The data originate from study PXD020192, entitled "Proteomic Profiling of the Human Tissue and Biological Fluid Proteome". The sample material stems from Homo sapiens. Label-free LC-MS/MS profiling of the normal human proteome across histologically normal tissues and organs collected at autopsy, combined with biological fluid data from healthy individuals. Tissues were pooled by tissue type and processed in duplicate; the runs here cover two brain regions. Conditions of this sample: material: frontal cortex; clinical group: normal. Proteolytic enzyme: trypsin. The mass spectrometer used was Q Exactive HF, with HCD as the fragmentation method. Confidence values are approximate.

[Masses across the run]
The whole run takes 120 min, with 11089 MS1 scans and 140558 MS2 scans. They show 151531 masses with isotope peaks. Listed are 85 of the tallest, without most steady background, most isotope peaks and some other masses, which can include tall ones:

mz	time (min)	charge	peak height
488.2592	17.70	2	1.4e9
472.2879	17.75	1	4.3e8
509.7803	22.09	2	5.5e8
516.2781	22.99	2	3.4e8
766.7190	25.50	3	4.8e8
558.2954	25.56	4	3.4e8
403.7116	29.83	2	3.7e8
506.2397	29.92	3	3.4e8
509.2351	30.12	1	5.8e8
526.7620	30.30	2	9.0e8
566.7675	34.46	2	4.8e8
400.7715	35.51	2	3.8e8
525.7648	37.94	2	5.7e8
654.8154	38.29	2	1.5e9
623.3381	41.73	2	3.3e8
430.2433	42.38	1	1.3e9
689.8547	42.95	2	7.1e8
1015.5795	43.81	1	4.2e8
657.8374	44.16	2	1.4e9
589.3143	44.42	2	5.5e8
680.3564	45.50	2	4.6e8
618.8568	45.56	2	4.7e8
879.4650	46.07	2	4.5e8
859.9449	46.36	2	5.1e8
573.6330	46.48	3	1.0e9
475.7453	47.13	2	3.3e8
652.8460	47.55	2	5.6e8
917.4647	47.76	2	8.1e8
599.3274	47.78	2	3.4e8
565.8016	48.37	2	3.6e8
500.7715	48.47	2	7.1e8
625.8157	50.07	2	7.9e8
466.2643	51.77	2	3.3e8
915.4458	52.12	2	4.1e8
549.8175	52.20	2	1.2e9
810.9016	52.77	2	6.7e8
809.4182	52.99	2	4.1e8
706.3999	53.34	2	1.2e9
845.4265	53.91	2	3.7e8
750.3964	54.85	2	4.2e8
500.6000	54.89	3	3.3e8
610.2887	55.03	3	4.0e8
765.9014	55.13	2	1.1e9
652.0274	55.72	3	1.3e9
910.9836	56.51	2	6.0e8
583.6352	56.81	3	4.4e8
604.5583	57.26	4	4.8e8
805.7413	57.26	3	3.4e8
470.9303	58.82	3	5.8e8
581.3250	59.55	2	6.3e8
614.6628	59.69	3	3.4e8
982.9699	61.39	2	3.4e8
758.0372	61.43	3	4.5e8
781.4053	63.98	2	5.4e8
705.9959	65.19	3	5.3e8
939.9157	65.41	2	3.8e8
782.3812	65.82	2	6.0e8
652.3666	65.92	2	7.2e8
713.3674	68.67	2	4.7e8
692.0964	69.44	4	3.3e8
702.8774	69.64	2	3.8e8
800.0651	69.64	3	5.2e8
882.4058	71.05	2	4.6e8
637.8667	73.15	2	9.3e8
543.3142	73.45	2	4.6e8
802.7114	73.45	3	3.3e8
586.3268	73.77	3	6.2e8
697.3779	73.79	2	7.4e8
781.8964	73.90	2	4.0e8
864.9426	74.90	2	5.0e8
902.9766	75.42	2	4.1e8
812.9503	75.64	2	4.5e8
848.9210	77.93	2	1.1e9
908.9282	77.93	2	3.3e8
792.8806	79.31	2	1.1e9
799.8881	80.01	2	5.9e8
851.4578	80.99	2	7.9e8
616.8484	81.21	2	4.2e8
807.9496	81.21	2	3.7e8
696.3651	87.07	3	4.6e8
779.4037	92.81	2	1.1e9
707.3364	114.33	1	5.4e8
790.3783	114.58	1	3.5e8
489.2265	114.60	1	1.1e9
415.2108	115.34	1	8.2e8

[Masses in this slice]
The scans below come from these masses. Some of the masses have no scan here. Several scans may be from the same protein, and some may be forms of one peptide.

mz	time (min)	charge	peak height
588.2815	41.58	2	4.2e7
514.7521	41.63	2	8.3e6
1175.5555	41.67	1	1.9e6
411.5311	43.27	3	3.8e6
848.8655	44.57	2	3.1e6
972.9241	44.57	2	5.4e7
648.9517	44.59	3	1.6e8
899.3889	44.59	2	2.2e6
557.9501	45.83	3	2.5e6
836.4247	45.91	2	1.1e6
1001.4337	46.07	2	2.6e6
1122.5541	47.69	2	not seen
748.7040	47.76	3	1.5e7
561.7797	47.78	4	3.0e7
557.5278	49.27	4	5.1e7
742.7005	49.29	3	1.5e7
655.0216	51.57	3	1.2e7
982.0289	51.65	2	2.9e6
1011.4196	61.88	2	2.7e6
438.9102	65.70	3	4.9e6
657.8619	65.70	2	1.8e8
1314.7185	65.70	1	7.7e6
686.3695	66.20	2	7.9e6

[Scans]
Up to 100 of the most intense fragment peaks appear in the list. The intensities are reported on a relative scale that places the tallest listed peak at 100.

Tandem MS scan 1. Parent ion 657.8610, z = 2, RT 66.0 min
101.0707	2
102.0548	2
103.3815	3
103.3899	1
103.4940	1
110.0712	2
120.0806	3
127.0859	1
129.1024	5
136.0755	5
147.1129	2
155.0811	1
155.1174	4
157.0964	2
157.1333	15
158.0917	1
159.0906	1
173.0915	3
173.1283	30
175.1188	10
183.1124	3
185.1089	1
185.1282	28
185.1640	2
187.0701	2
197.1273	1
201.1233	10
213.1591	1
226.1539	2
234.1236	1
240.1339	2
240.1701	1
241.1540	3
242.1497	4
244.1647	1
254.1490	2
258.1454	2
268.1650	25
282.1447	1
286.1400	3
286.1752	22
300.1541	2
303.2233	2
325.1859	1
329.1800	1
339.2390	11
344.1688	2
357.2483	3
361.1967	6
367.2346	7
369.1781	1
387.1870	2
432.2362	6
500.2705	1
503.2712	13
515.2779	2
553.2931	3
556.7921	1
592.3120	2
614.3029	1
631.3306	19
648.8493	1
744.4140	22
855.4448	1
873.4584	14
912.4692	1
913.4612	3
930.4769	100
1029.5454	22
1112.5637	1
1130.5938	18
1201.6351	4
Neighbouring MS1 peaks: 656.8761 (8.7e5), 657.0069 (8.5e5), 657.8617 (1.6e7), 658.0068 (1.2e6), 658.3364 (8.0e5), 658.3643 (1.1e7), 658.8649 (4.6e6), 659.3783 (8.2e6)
ID: LATVGELQAAWR
Probability: 99%
Peak identities:
930.4769	y8
173.1283	int TV-CO
185.1282	b2
268.1650	b3-H2O
1029.5454	y9
744.4140	y6
286.1752	b3
631.3306	y5
1130.5938	y10
157.1333	a2
873.4584	y7
503.2712	y4
175.1188	y1
201.1233	int TV
367.2346	b4-H2O
432.2362	y3
361.1967	y2
129.1024	int VG-CO
1201.6351	y11
242.1497	int LQ
183.1124	int TV-H2O
173.0915	int AT
553.2931	b6-H2O
286.1400	int VGE
592.3120	y11-H2O 2+
101.0707	Imm-Q
300.1541	int GEL
187.0701	int GE
387.1870	int TVGE
258.1454	int TVG
515.2779	y9 2+
157.0964	int VG
344.1688	y2-NH3
102.0548	Imm-E
240.1339	int TVG-H2O
912.4692	y8-H2O
614.3029	y5-NH3
329.1800	int ATVG
158.0917	y1-NH3
159.0906	Imm-W
282.1447	int GEL-H2O
155.0811	int AT-H2O
855.4448	y7-H2O
556.7921	y10-H2O 2+
648.8493	precursor-H2O 2+

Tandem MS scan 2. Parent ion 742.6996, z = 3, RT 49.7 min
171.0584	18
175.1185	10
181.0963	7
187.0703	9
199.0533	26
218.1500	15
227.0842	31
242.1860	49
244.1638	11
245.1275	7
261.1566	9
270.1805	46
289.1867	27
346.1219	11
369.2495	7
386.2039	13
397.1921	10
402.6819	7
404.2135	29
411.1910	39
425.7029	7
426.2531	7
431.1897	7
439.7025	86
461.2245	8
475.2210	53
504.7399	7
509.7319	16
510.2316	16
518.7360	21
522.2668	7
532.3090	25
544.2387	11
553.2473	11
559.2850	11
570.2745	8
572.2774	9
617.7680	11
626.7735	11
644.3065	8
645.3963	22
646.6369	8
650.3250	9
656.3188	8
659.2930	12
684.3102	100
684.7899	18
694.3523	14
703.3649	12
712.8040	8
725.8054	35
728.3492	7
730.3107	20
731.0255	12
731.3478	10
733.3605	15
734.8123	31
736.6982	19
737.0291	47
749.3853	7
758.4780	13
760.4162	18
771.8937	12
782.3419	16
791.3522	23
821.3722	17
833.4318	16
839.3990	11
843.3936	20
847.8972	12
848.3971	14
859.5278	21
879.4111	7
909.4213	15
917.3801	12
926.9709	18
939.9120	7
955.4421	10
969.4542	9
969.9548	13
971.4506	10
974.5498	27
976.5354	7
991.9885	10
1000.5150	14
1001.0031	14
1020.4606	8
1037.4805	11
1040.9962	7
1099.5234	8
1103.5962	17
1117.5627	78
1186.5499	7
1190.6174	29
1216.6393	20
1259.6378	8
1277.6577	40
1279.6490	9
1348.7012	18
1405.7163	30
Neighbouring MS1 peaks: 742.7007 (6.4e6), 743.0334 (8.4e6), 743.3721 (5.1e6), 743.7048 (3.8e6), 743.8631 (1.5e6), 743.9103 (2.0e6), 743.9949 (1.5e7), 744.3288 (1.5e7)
ID: unidentified

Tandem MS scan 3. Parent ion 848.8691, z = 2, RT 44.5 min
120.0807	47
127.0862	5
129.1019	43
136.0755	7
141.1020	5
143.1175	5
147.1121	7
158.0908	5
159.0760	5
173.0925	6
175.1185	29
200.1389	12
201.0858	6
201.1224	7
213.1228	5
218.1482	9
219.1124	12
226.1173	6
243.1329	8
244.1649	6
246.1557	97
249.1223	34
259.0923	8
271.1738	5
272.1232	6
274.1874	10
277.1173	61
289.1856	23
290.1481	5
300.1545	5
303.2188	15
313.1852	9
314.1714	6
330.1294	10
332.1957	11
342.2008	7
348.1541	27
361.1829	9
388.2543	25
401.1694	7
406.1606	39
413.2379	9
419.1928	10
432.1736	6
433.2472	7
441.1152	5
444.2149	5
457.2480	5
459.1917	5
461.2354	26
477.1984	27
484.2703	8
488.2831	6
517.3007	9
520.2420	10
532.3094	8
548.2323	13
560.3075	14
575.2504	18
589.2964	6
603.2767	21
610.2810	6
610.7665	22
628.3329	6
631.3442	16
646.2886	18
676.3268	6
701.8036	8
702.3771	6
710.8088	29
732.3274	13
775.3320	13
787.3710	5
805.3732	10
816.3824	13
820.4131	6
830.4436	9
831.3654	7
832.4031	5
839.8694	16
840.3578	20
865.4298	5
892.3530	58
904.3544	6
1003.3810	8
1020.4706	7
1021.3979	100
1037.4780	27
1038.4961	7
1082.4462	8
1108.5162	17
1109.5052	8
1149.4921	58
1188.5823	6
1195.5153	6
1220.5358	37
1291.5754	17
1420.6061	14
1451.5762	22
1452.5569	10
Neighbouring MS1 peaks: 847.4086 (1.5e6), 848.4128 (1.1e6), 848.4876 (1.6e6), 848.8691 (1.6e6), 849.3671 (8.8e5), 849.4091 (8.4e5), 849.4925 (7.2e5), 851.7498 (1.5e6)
ID: FEEAAKEC[+57.0215]ENQDAR
Probability: 99%
Peak identities:
1021.3979	y8
246.1557	y2
277.1173	b2
892.3530	y7
1149.4921	y9
120.0807	Imm-F
406.1606	b3
1220.5358	y10
249.1223	a2
175.1185	y1
710.8088	y12 2+
477.1984	b4
1451.5762	b12
610.7665	y10 2+
603.2767	y5
840.3578	precursor-NH3 2+
575.2504	y9 2+
646.2886	y11 2+
1291.5754	y11
839.8694	precursor-H2O 2+
1420.6061	y12
775.3320	y13 2+
732.3274	y6
548.2323	b5
200.1389	int AK
805.3732	b7
330.1294	int EEA
520.2420	a5
361.1829	y3
1003.3810	y8-H2O
701.8036	y12-H2O 2+
259.0923	int EE
401.1694	int EEAA
173.0925	int EA-CO
676.3268	b6
201.0858	int EA
272.1232	int EAA
271.1738	int AAK
787.3710	b7-H2O
158.0908	y1-NH3
459.1917	b4-H2O

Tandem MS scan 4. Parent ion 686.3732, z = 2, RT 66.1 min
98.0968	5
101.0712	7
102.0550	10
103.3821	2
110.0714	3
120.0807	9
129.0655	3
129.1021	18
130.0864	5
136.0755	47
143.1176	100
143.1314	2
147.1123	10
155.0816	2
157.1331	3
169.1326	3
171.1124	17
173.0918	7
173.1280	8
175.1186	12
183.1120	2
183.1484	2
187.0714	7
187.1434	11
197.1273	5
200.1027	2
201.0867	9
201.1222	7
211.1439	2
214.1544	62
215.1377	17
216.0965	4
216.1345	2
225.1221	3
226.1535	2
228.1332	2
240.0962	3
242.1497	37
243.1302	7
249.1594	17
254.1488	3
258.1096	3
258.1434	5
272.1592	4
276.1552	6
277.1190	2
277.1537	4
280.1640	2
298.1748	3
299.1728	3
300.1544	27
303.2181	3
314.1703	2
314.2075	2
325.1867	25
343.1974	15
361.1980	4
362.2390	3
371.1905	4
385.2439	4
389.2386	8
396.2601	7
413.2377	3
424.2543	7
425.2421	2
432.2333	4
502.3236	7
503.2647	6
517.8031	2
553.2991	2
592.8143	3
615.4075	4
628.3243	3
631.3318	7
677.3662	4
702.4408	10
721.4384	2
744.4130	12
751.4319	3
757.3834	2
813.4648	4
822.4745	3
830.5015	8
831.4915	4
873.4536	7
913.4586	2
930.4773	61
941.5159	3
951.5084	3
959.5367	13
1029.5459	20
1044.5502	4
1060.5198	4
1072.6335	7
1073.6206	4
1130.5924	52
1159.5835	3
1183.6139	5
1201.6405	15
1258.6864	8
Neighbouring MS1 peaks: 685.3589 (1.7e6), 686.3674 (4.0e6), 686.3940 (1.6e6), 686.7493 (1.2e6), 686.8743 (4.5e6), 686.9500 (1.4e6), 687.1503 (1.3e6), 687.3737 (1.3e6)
Against scan 1, the neutral mass is about 57.02 Da heavier. Shared peaks include that scan's y3, y5, y6, y7, y8, y9, y10 and y11. Shifted by that mass: that scan's b2 to 242.1497, b3 to 343.1974.
ID: [+57.0215]-LATVGELQAAWR
Probability: 75%
Peak identities:
143.1176	a1
214.1544	a2
930.4773	y8
1130.5924	y10
242.1497	b2
300.1544	int GEL
325.1867	b3-H2O
1029.5459	y9
171.1124	b1
1201.6405	y11
343.1974	b3
175.1186	y1
744.4130	y6
102.0550	Imm-E
173.1280	int TV-CO
101.0712	Imm-Q
631.3318	y5
424.2543	b4-H2O
873.4536	y7
187.0714	int GE
173.0918	int AT
201.1222	int TV
1183.6139	y11-H2O
258.1434	int TVG
272.1592	int ATV
371.1905	int ELQ
432.2333	y3
361.1980	y2
677.3662	precursor-H2O 2+
628.3243	b6
254.1488	int ATV-H2O
155.0816	int AT-H2O
200.1027	int QA
913.4586	y8-NH3
183.1120	int TV-H2O

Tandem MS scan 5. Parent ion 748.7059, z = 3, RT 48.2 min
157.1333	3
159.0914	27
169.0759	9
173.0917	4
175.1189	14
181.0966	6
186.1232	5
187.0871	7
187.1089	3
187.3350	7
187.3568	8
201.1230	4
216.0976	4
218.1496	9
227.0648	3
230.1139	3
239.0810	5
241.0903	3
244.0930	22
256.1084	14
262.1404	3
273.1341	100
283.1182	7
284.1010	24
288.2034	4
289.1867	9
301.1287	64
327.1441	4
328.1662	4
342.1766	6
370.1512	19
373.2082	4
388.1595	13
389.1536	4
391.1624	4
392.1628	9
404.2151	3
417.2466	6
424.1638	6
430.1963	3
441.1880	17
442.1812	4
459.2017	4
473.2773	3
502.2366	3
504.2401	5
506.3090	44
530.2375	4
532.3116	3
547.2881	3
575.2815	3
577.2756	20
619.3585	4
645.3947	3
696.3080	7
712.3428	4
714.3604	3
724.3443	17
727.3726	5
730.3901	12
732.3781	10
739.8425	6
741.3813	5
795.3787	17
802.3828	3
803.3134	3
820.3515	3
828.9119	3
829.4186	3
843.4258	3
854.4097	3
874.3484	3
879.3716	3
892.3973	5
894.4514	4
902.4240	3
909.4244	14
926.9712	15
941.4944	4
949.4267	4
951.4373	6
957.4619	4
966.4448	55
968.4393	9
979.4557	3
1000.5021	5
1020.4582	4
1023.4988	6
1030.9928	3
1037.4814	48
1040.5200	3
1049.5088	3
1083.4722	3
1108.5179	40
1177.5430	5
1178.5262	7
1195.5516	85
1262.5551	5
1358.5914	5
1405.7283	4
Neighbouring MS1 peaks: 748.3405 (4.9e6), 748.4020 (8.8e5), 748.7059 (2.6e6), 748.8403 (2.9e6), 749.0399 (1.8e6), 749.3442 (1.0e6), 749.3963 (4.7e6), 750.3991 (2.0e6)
ID: M[+15.9949]PFPVNHGASSEDTLLKDAAK
Probability: 90%
Peak identities:
926.9712	y18 2+
392.1628	b3
289.1867	y3
218.1496	y2
181.0966	b2-CH4SO
727.3726	precursor-CH4SO 3+
1000.5021	y19 2+
949.4267	b9-H2O
1405.7283	y14
328.1662	b3-CH4SO
201.1230	y2-NH3
404.2151	y4
1040.5200	y20-NH3 2+
829.4186	y16 2+ iso1
1049.5088	b20 2+
645.3947	y6
532.3116	y5
879.3716	b8-NH3
828.9119	y16 2+

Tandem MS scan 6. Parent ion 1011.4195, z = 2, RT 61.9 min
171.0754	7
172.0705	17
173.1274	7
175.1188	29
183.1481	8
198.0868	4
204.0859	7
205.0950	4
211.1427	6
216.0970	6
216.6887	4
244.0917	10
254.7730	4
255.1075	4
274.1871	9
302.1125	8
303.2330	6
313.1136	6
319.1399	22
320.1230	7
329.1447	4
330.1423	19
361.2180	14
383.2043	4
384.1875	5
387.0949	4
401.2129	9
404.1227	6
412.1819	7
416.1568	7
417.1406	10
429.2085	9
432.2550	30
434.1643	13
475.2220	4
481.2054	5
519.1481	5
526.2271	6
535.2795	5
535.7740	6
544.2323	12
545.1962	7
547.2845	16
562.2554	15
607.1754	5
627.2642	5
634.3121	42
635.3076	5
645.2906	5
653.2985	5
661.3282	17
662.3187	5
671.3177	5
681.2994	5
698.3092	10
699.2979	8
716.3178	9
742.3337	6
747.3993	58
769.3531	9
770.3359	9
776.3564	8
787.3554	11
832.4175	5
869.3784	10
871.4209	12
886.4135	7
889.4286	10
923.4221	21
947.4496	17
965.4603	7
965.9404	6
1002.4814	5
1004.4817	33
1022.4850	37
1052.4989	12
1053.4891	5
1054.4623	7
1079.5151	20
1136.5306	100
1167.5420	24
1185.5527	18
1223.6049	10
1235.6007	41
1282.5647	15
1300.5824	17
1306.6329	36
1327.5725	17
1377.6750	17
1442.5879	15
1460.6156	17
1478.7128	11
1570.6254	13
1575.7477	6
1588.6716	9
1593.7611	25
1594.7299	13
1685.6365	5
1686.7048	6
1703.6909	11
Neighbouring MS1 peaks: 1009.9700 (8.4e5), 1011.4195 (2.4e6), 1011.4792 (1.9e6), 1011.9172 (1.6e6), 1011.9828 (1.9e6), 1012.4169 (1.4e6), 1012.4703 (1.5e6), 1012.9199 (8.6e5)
ID: NGFDQC[+57.0215]DYGW[+31.9898]LSDASVR
Probability: 90%
Peak identities:
747.3993	y7
634.3121	y6
1022.4850	y9
1004.4817	y9-H2O
432.2550	y4
175.1188	y1
1167.5420	y10-H2O
319.1399	b3
1185.5527	y10
1300.5824	y11
947.4496	y8-H2O
172.0705	b2
1460.6156	y12
547.2845	y5
1282.5647	y11-H2O
1442.5879	y12-H2O
361.2180	y3
434.1643	b4
1703.6909	y14
417.1406	b4-NH3
274.1871	y2
1588.6716	y13
302.1125	b3-NH3
545.1962	b5-NH3
320.1230	int GFD
965.4603	y8
416.1568	b4-H2O
404.1227	int DQC[+57.0215]
519.1481	int DQC[+57.0215]D

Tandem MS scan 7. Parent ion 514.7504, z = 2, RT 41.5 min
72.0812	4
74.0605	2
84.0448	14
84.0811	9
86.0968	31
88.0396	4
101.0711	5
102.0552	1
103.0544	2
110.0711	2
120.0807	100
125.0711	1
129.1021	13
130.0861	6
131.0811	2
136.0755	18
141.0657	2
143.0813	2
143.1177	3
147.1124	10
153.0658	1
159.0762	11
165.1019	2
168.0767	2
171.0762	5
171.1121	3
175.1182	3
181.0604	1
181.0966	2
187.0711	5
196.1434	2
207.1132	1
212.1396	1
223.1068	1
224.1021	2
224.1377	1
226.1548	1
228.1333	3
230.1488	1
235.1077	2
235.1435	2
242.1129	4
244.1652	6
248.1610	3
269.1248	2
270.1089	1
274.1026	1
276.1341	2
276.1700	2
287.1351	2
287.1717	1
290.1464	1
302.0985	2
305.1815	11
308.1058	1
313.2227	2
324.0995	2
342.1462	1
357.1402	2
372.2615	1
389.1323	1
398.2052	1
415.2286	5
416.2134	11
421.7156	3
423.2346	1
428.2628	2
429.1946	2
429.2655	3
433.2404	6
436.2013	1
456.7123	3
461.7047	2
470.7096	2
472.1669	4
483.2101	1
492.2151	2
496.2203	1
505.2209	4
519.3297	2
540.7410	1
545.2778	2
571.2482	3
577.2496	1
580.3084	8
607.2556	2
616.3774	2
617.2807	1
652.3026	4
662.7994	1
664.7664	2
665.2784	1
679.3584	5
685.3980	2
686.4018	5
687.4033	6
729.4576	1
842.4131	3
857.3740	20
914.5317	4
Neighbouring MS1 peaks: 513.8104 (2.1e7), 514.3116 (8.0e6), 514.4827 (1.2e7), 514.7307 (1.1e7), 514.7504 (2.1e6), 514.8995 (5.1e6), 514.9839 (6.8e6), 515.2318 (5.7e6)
ID: DAYC[+57.0215]FKPK
Probability: 90%
Peak identities:
120.0807	Imm-F
136.0755	Imm-Y
129.1021	y1-H2O
159.0762	a2
147.1124	y1
84.0811	Imm-K-NH3
244.1652	y2
130.0861	y1-NH3
187.0711	b2
679.3584	y5
88.0396	a1
842.4131	y6
421.7156	y6 2+
519.3297	y4
372.2615	y3
226.1548	y2-H2O
436.2013	int C[+57.0215]FK

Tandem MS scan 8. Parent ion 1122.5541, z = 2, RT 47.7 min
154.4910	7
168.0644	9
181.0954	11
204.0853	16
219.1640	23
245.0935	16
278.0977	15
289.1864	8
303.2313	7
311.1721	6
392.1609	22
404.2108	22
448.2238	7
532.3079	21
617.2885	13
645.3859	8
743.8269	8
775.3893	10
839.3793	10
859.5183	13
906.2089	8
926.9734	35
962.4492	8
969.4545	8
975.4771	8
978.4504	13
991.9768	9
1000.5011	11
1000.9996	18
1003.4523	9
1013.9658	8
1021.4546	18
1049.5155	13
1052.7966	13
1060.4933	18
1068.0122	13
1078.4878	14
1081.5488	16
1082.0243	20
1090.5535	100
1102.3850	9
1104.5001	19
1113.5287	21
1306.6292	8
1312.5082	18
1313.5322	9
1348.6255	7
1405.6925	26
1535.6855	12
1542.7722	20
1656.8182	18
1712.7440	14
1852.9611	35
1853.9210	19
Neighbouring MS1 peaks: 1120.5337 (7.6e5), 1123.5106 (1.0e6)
Same neutral mass as scan 5, at another charge. Shared peaks include scan 5's b3, b20 2+, y3, y4, y5, y6, y18 2+ and y19 2+.
ID: M[+15.9949]PFPVNHGASSEDTLLKDAAK
Probability: 99%
Peak identities:
1852.9611	y18
926.9734	y18 2+
1405.6925	y14
404.2108	y4
392.1609	b3
532.3079	y5
1113.5287	precursor-H2O 2+
1542.7722	y15
1000.9996	y19 2+ iso1
1656.8182	y16
245.0935	b2
978.4504	b18 2+
1049.5155	b20 2+
859.5183	y8
181.0954	b2-CH4SO
1000.5011	y19 2+
839.3793	b7
991.9768	y19-NH3 2+
743.8269	b14 2+
1013.9658	b19 2+
645.3859	y6
289.1864	y3
969.4545	b18-H2O 2+
448.2238	int PVNH

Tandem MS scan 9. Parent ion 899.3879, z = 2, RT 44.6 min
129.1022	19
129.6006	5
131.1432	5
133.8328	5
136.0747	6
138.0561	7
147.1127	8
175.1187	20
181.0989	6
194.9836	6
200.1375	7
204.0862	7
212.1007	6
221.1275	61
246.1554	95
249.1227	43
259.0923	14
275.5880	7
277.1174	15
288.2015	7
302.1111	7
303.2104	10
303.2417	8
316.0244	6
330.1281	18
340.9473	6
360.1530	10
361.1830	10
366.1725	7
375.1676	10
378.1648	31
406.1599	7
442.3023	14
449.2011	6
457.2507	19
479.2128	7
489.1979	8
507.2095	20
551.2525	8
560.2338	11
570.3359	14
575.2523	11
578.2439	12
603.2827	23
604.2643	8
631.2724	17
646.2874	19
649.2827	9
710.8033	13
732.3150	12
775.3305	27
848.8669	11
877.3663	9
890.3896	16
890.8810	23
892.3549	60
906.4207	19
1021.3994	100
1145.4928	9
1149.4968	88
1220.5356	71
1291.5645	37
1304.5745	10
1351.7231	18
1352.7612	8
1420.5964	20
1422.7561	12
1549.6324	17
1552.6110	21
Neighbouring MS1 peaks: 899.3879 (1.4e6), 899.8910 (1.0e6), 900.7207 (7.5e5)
Against scan 3, the neutral mass is about 101.04 Da heavier. The two peak together, so the shorter may have broken off the longer in the ion source. The peaks in common include scan 3's y9, y9 2+, y10, y11, y11 2+, y12, y12 2+ and y13 2+. Moved by the same mass: that scan's b2 to 378.1648 (b3 here), b3 to 507.2095 (b4 here), b4 to 578.2439 (b5 here), b5 to 649.2827 (b6 here), b7 to 906.4207 (b8 here).
ID: TFEEAAKEC[+57.0215]ENQDAR
Probability: 99%
Peak identities:
1021.3994	y8
246.1554	y2
1149.4968	y9
1220.5356	y10
221.1275	a2
892.3549	y7
249.1227	b2
1291.5645	y11
378.1648	b3
775.3305	y13 2+
890.8810	precursor-NH3 2+
603.2827	y5
1552.6110	b13
1420.5964	y12
507.2095	b4
175.1187	y1
906.4207	b8
646.2874	y11 2+
330.1281	int EEA
631.2724	b6-H2O
1549.6324	y13
890.3896	precursor-H2O 2+
277.1174	int FE
259.0923	int EE
710.8033	y12 2+
732.3150	y6
578.2439	b5
560.2338	b5-H2O
848.8669	y14 2+
575.2523	y9 2+
360.1530	b3-H2O
361.1830	y3
649.2827	b6
489.1979	b4-H2O
479.2128	a4
406.1599	int FEE
200.1375	int AK

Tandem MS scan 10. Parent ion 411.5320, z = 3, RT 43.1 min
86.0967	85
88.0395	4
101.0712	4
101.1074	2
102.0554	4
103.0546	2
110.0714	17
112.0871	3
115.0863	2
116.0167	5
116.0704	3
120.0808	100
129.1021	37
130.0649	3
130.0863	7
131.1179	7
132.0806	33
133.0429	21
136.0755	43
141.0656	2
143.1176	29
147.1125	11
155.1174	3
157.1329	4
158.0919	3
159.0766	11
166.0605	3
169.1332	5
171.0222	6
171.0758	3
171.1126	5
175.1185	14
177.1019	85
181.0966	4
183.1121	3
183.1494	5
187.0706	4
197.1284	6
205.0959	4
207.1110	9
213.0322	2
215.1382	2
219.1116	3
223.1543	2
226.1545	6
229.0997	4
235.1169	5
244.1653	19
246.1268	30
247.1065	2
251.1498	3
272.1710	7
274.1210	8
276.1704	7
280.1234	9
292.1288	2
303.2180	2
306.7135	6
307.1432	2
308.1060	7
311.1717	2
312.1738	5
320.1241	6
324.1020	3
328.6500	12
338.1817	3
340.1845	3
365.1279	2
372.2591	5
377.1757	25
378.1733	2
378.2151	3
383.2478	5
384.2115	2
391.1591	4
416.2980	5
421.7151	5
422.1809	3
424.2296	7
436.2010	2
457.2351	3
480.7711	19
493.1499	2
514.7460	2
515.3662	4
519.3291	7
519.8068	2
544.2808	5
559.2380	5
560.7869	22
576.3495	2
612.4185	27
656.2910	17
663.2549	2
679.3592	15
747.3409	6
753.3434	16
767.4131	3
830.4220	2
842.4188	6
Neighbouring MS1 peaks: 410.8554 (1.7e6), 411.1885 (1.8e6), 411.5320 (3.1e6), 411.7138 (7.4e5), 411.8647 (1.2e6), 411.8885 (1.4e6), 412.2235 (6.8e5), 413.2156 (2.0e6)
Compared with scan 7, this peptide measures about 204.09 Da heavier. Shared peaks include that scan's y1, y2, y3, y4, y5, y6 and y6 2+. Moved by the same mass: scan 7's b2 to 391.1591 (b3 here).
ID: [+57.0215]-FDAYC[+57.0215]FKPK
Probability: 70%
Peak identities:
120.0808	Imm-F
177.1019	a1
136.0755	Imm-Y
129.1021	y1-H2O
133.0429	Imm-C(cam)
244.1653	y2
679.3592	y5
147.1125	y1
130.0863	y1-NH3
519.3291	y4
226.1545	y2-H2O
320.1241	b2
842.4188	y6
372.2591	y3
421.7151	y6 2+
205.0959	b1
391.1591	b3
88.0395	Imm-D
340.1845	y5 2+
457.2351	y7 2+
436.2010	int C[+57.0215]FK
292.1288	a2
101.1074	Imm-K
514.7460	y8 2+

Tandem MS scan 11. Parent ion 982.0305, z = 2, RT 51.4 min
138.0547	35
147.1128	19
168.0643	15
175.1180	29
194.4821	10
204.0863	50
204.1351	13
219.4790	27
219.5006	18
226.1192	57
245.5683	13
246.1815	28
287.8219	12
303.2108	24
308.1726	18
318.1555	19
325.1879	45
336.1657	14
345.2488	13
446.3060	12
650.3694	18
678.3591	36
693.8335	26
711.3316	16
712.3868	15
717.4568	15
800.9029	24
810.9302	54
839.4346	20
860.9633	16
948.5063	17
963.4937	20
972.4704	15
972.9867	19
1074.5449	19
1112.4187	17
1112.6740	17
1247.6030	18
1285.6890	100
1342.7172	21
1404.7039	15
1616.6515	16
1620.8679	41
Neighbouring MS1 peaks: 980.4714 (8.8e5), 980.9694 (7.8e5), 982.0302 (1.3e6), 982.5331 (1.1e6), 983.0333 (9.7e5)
ID: [+57.0215]-VSVPTHPEAVGDASLTVVK
Probability: 40%
Peak identities:
1285.6890	y13
226.1192	b2-H2O
810.9302	y16 2+
325.1879	b3-H2O
1620.8679	y16
678.3591	b6
246.1815	y2
693.8335	b14-H2O 2+
800.9029	b16-H2O 2+
1074.5449	b10
318.1555	int PTH-H2O
147.1128	y1
717.4568	y7
336.1657	int PTH
345.2488	y3
446.3060	y4

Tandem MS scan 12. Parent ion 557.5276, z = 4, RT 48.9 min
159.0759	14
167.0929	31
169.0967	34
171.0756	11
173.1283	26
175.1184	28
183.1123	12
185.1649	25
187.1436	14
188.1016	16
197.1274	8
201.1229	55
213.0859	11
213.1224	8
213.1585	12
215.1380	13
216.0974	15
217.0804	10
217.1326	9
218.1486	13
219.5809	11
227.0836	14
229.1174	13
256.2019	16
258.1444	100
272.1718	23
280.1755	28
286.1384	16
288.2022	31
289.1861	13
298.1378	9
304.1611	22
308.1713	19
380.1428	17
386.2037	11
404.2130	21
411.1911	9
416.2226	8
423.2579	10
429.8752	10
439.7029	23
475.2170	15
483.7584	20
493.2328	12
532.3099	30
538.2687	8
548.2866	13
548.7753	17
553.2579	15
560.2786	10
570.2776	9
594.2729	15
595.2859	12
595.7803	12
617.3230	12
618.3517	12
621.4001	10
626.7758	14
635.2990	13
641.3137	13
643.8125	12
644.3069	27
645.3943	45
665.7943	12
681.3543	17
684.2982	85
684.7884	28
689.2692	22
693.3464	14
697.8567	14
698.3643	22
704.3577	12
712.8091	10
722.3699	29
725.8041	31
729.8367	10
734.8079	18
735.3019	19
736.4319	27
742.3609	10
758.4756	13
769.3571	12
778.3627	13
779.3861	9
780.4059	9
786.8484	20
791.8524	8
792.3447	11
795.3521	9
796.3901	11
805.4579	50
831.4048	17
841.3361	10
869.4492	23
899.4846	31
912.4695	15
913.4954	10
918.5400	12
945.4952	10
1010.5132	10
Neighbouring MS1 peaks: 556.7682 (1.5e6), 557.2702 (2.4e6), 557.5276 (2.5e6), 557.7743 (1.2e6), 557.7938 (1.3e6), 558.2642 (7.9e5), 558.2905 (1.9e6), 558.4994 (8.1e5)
ID: M[+15.9949]PFPVN[-17.0265]HGASSEDTLLKDAAK
Probability: 30%
Peak identities:
258.1444	y5-NH3 2+
201.1229	y2-NH3
645.3943	y6
532.3099	y5
684.7884	b13 2+
404.2130	y4
735.3019	b14 2+
553.2579	precursor-NH3 4+
216.0974	int GAS
227.0836	b2-H2O
218.1486	y2
289.1861	y3
758.4756	y7
386.2037	y4-H2O
570.2776	b5-H2O
791.8524	b15 2+
538.2687	int PFPVN[-17.0265]

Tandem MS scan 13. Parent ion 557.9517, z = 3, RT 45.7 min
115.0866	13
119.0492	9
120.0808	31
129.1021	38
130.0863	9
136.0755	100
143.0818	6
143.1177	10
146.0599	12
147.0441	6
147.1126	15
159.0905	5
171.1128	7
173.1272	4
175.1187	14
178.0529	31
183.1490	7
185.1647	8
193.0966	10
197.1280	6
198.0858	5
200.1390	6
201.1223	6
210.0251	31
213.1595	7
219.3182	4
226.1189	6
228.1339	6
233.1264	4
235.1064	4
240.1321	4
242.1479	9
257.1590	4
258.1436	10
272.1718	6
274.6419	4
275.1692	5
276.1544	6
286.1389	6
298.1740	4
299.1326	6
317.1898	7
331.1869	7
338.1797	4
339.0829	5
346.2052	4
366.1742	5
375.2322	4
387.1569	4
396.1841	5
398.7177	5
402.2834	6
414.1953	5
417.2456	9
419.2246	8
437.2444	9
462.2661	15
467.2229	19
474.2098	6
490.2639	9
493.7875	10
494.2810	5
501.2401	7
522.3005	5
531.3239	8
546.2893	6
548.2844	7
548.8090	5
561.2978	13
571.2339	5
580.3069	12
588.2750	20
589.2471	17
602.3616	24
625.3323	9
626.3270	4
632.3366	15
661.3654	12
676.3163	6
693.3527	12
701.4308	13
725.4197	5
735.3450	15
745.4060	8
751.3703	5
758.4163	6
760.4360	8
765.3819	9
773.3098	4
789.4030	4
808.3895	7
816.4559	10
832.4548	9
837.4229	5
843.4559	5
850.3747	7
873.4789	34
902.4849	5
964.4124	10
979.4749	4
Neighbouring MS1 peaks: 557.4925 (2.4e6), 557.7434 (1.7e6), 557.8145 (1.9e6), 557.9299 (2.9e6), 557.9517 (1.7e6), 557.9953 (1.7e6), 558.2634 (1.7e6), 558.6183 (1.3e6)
ID: AATSRYTLN[+0.9840]FEAAQK
Probability: 95%
Peak identities:
136.0755	Imm-Y
129.1021	y1-H2O
120.0808	Imm-F
147.1126	y1
115.0866	a2
693.3527	y6
258.1436	y2-NH3
417.2456	y4
130.0863	y1-NH3
765.3819	y13 2+
808.3895	y7
546.2893	y5
143.0818	b2
226.1189	b3-H2O
275.1692	y2
751.3703	b7
396.1841	y7-NH3 2+
338.1797	y6-H2O 2+
979.4749	b9
346.2052	y3
257.1590	y2-H2O

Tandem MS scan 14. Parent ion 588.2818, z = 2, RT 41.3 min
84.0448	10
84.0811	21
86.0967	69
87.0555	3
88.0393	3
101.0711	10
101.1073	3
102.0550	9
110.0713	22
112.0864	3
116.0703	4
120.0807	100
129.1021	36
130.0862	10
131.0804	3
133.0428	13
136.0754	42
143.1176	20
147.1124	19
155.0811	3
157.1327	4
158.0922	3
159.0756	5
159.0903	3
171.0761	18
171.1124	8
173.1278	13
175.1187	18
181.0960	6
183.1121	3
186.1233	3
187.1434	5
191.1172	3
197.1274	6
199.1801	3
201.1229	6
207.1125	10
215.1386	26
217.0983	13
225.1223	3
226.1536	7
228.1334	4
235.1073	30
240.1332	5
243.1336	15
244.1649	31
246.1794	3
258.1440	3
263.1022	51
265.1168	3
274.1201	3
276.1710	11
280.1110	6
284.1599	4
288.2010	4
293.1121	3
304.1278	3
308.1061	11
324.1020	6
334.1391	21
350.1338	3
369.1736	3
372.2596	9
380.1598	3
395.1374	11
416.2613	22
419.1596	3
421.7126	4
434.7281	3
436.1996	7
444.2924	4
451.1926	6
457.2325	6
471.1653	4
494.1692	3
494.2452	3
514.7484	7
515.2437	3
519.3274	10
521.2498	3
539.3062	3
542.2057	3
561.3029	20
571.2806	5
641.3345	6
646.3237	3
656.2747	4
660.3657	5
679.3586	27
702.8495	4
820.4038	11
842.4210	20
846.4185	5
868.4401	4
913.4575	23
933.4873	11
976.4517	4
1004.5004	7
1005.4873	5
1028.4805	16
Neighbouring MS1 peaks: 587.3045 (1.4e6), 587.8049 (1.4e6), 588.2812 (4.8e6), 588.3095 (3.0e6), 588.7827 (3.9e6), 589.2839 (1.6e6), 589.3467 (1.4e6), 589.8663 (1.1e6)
Compared with scan 7, this peptide measures about 147.06 Da heavier. Recurring here: that scan's y1, y2, y3, y4, y5, y6 and y6 2+. Shifted by that mass: scan 7's b2 to 334.1391 (b3 here).
ID: FDAYC[+57.0215]FKPK
Probability: 99%
Peak identities:
120.0807	Imm-F
263.1022	b2
136.0754	Imm-Y
129.1021	y1-H2O
244.1649	y2
235.1073	a2
679.3586	y5
913.4575	y7
84.0811	Imm-K-NH3
334.1391	b3
842.4210	y6
147.1124	y1
1028.4805	y8
133.0428	Imm-C(cam)
395.1374	int AYC[+57.0215]
519.3274	y4
130.0862	y1-NH3
372.2596	y3
436.1996	int C[+57.0215]FK
514.7484	y8 2+
226.1536	y2-H2O
457.2325	y7 2+
471.1653	int YC[+57.0215]F
421.7126	y6 2+
88.0393	Imm-D
101.1073	Imm-K
350.1338	int DAY
542.2057	int AYC[+57.0215]F

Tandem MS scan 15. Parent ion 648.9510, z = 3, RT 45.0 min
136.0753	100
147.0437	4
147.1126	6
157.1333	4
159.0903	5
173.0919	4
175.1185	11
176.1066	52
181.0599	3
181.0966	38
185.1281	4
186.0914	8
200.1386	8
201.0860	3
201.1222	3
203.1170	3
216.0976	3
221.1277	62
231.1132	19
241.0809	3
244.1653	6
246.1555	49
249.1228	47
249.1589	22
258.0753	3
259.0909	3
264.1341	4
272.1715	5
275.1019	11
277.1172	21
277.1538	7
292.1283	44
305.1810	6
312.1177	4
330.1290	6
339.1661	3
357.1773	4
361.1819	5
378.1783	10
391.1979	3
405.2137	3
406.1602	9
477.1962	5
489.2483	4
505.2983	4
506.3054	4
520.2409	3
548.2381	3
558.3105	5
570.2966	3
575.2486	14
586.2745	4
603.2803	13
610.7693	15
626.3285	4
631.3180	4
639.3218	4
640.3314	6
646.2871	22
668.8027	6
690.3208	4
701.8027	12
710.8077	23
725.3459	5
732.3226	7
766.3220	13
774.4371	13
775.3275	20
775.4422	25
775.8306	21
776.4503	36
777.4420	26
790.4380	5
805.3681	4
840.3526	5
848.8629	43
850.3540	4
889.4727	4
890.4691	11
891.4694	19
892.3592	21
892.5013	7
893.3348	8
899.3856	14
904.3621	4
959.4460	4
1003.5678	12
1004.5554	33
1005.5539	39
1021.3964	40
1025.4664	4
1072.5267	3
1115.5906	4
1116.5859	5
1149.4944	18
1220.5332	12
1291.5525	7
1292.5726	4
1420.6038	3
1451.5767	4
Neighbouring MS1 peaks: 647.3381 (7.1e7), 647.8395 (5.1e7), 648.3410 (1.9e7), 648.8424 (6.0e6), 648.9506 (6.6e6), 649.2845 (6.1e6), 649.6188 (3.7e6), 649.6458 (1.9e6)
Compared with scan 9, the neutral mass is about 147.07 Da heavier. The two peak together, so the shorter may have broken off the longer in the ion source. Shared peaks include that scan's y9 2+, y10, y11, y11 2+, y12, y12 2+, y13 2+ and y14 2+.
ID: FTFEEAAKEC[+57.0215]ENQDAR
Probability: 99%
Peak identities:
221.1277	a2
246.1555	y2
249.1228	b2
848.8629	y14 2+
1021.3964	y8
181.0966	y3 2+
710.8077	y12 2+
646.2871	y11 2+
277.1172	int FE
892.3592	y7
775.8306	y13 2+ iso1
775.3275	y13 2+
231.1132	b2-H2O
1149.4944	y9
610.7693	y10 2+
899.3856	y15 2+
575.2486	y9 2+
603.2803	y5
766.3220	y13-H2O 2+
701.8027	y12-H2O 2+
1220.5332	y10
175.1185	y1
378.1783	b3-H2O
406.1602	int FEE
200.1386	int AK
732.3226	y6
1291.5525	y11
330.1290	int EEA
361.1819	y3
840.3526	y14-NH3 2+
477.1962	int FEEA
173.0919	int EA-CO
312.1177	int EEA-H2O
850.3540	b14 2+
201.0860	int EA
1420.6038	y12
259.0909	int EE
241.0809	int EE-H2O

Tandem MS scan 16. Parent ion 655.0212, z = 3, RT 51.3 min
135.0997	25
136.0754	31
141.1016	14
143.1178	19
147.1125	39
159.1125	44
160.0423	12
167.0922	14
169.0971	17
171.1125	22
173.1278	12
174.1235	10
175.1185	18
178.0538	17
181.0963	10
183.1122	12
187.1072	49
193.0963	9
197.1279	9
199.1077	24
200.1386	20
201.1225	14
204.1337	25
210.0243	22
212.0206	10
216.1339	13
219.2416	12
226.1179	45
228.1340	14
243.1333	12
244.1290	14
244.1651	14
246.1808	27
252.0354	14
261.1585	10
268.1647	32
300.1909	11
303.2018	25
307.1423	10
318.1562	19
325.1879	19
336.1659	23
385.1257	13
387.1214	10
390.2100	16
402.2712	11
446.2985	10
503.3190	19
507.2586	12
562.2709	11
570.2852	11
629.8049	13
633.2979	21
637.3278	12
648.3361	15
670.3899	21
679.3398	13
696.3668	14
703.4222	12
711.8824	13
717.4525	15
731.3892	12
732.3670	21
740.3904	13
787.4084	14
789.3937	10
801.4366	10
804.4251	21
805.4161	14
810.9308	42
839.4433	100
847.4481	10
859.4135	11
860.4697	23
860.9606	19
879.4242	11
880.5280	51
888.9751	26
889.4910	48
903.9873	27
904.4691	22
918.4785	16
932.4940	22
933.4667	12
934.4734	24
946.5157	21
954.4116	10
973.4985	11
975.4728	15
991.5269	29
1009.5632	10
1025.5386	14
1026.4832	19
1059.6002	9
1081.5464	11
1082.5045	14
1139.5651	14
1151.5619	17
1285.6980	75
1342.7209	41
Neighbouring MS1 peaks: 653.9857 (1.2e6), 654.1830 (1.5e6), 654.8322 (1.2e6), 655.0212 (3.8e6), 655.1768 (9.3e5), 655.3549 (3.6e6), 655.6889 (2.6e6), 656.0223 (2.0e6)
ID: [+57.0215]-VSVPTHPEAVGDASLTVVK
Probability: 40%
Next best: VSVPTH[+57.0215]PEAVGDASLTVVK - 25%
The doubt is over which residue is modified.
Peak identities (top candidate):
1285.6980	y13
889.4910	y9
226.1179	b2-H2O
810.9308	y16 2+
147.1125	y1
903.9873	y18 2+
246.1808	y2
336.1659	int PTH
860.4697	y17 2+
633.2979	int PTHPEA
318.1562	int PTH-H2O
325.1879	b3-H2O
717.4525	y7
975.4728	b9
244.1290	b2
228.1340	int AVG
216.1339	a2
711.8824	y14 2+
173.1278	y3 2+
300.1909	int TVV
446.2985	y4
1059.6002	y11

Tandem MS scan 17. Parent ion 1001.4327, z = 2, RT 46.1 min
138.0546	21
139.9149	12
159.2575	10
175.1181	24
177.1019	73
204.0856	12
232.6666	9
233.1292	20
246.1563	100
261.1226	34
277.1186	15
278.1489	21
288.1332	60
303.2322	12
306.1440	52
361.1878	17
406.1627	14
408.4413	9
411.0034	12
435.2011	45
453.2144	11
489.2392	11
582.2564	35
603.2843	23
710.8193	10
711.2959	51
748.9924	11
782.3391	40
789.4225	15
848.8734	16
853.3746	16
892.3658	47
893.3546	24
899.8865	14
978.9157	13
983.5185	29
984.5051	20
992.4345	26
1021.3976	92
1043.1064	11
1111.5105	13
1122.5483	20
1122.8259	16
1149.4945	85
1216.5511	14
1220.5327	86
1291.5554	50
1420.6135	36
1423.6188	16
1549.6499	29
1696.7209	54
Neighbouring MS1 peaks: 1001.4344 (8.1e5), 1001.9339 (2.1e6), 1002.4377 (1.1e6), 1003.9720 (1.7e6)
Against scan 15, the neutral mass is about 57.02 Da heavier. Shared peaks include scan 15's y7, y8, y9, y10, y11, y12, y12 2+ and y14 2+. Moved by the same mass: that scan's b2 to 306.1440.
ID: [+57.0215]-FTFEEAAKEC[+57.0215]ENQDAR
Probability: 75%
Peak identities:
246.1563	y2
1021.3976	y8
1220.5327	y10
1149.4945	y9
177.1019	a1
288.1332	b2-H2O
1696.7209	y14
306.1440	b2
711.2959	b5
1291.5554	y11
892.3658	y7
435.2011	b3-H2O
782.3391	b6
1420.6135	y12
582.2564	b4
1549.6499	y13
992.4345	precursor-H2O 2+
175.1181	y1
603.2843	y5
278.1489	a2
361.1878	y3
848.8734	y14 2+
853.3746	b7
277.1186	int FE
406.1627	int FEE
489.2392	y4
453.2144	b3
710.8193	y12 2+

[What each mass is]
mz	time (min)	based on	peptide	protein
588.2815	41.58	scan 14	FDAYC[+57.0215]FKPK	VCAN
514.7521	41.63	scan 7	DAYC[+57.0215]FKPK	VCAN
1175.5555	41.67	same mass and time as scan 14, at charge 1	FDAYC[+57.0215]FKPK	VCAN
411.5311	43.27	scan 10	[+57.0215]-FDAYC[+57.0215]FKPK (uncertain)	VCAN, if the peptide is right
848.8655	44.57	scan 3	FEEAAKEC[+57.0215]ENQDAR	VCAN
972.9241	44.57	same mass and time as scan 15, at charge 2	FTFEEAAKEC[+57.0215]ENQDAR	VCAN
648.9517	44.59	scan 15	FTFEEAAKEC[+57.0215]ENQDAR	VCAN
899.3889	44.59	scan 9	TFEEAAKEC[+57.0215]ENQDAR	VCAN
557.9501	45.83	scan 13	AATSRYTLN[+0.9840]FEAAQK	VCAN
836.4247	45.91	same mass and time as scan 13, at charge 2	AATSRYTLN[+0.9840]FEAAQK	VCAN
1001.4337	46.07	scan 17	[+57.0215]-FTFEEAAKEC[+57.0215]ENQDAR (uncertain)	VCAN, if the peptide is right
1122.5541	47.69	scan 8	M[+15.9949]PFPVNHGASSEDTLLKDAAK	UCHL1
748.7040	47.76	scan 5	M[+15.9949]PFPVNHGASSEDTLLKDAAK	UCHL1
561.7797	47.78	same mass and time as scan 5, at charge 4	M[+15.9949]PFPVNHGASSEDTLLKDAAK	UCHL1
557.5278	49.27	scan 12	M[+15.9949]PFPVN[-17.0265]HGASSEDTLLKDAAK (only a guess)	UCHL1, if the peptide is right
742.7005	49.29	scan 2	not assigned	-
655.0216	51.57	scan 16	[+57.0215]-VSVPTHPEAVGDASLTVVK (only a guess)	VCAN, if the peptide is right
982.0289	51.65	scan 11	[+57.0215]-VSVPTHPEAVGDASLTVVK (only a guess)	VCAN, if the peptide is right
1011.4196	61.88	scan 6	NGFDQC[+57.0215]DYGW[+31.9898]LSDASVR	VCAN
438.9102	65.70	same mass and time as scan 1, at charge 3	LATVGELQAAWR	VCAN
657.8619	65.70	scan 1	LATVGELQAAWR	VCAN
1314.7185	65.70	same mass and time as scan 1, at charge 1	LATVGELQAAWR	VCAN
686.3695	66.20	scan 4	[+57.0215]-LATVGELQAAWR (uncertain)	VCAN, if the peptide is right

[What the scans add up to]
- Scans 1, 3, 6, 7, 9, 13, 14 and 15: 8 peptides of Versican core protein (VCAN, P13611). These scans cover residues 156-170, 261-305 and 341-349 of its 3396 residues. Scans 4, 10, 11, 16 and 17 may belong here too.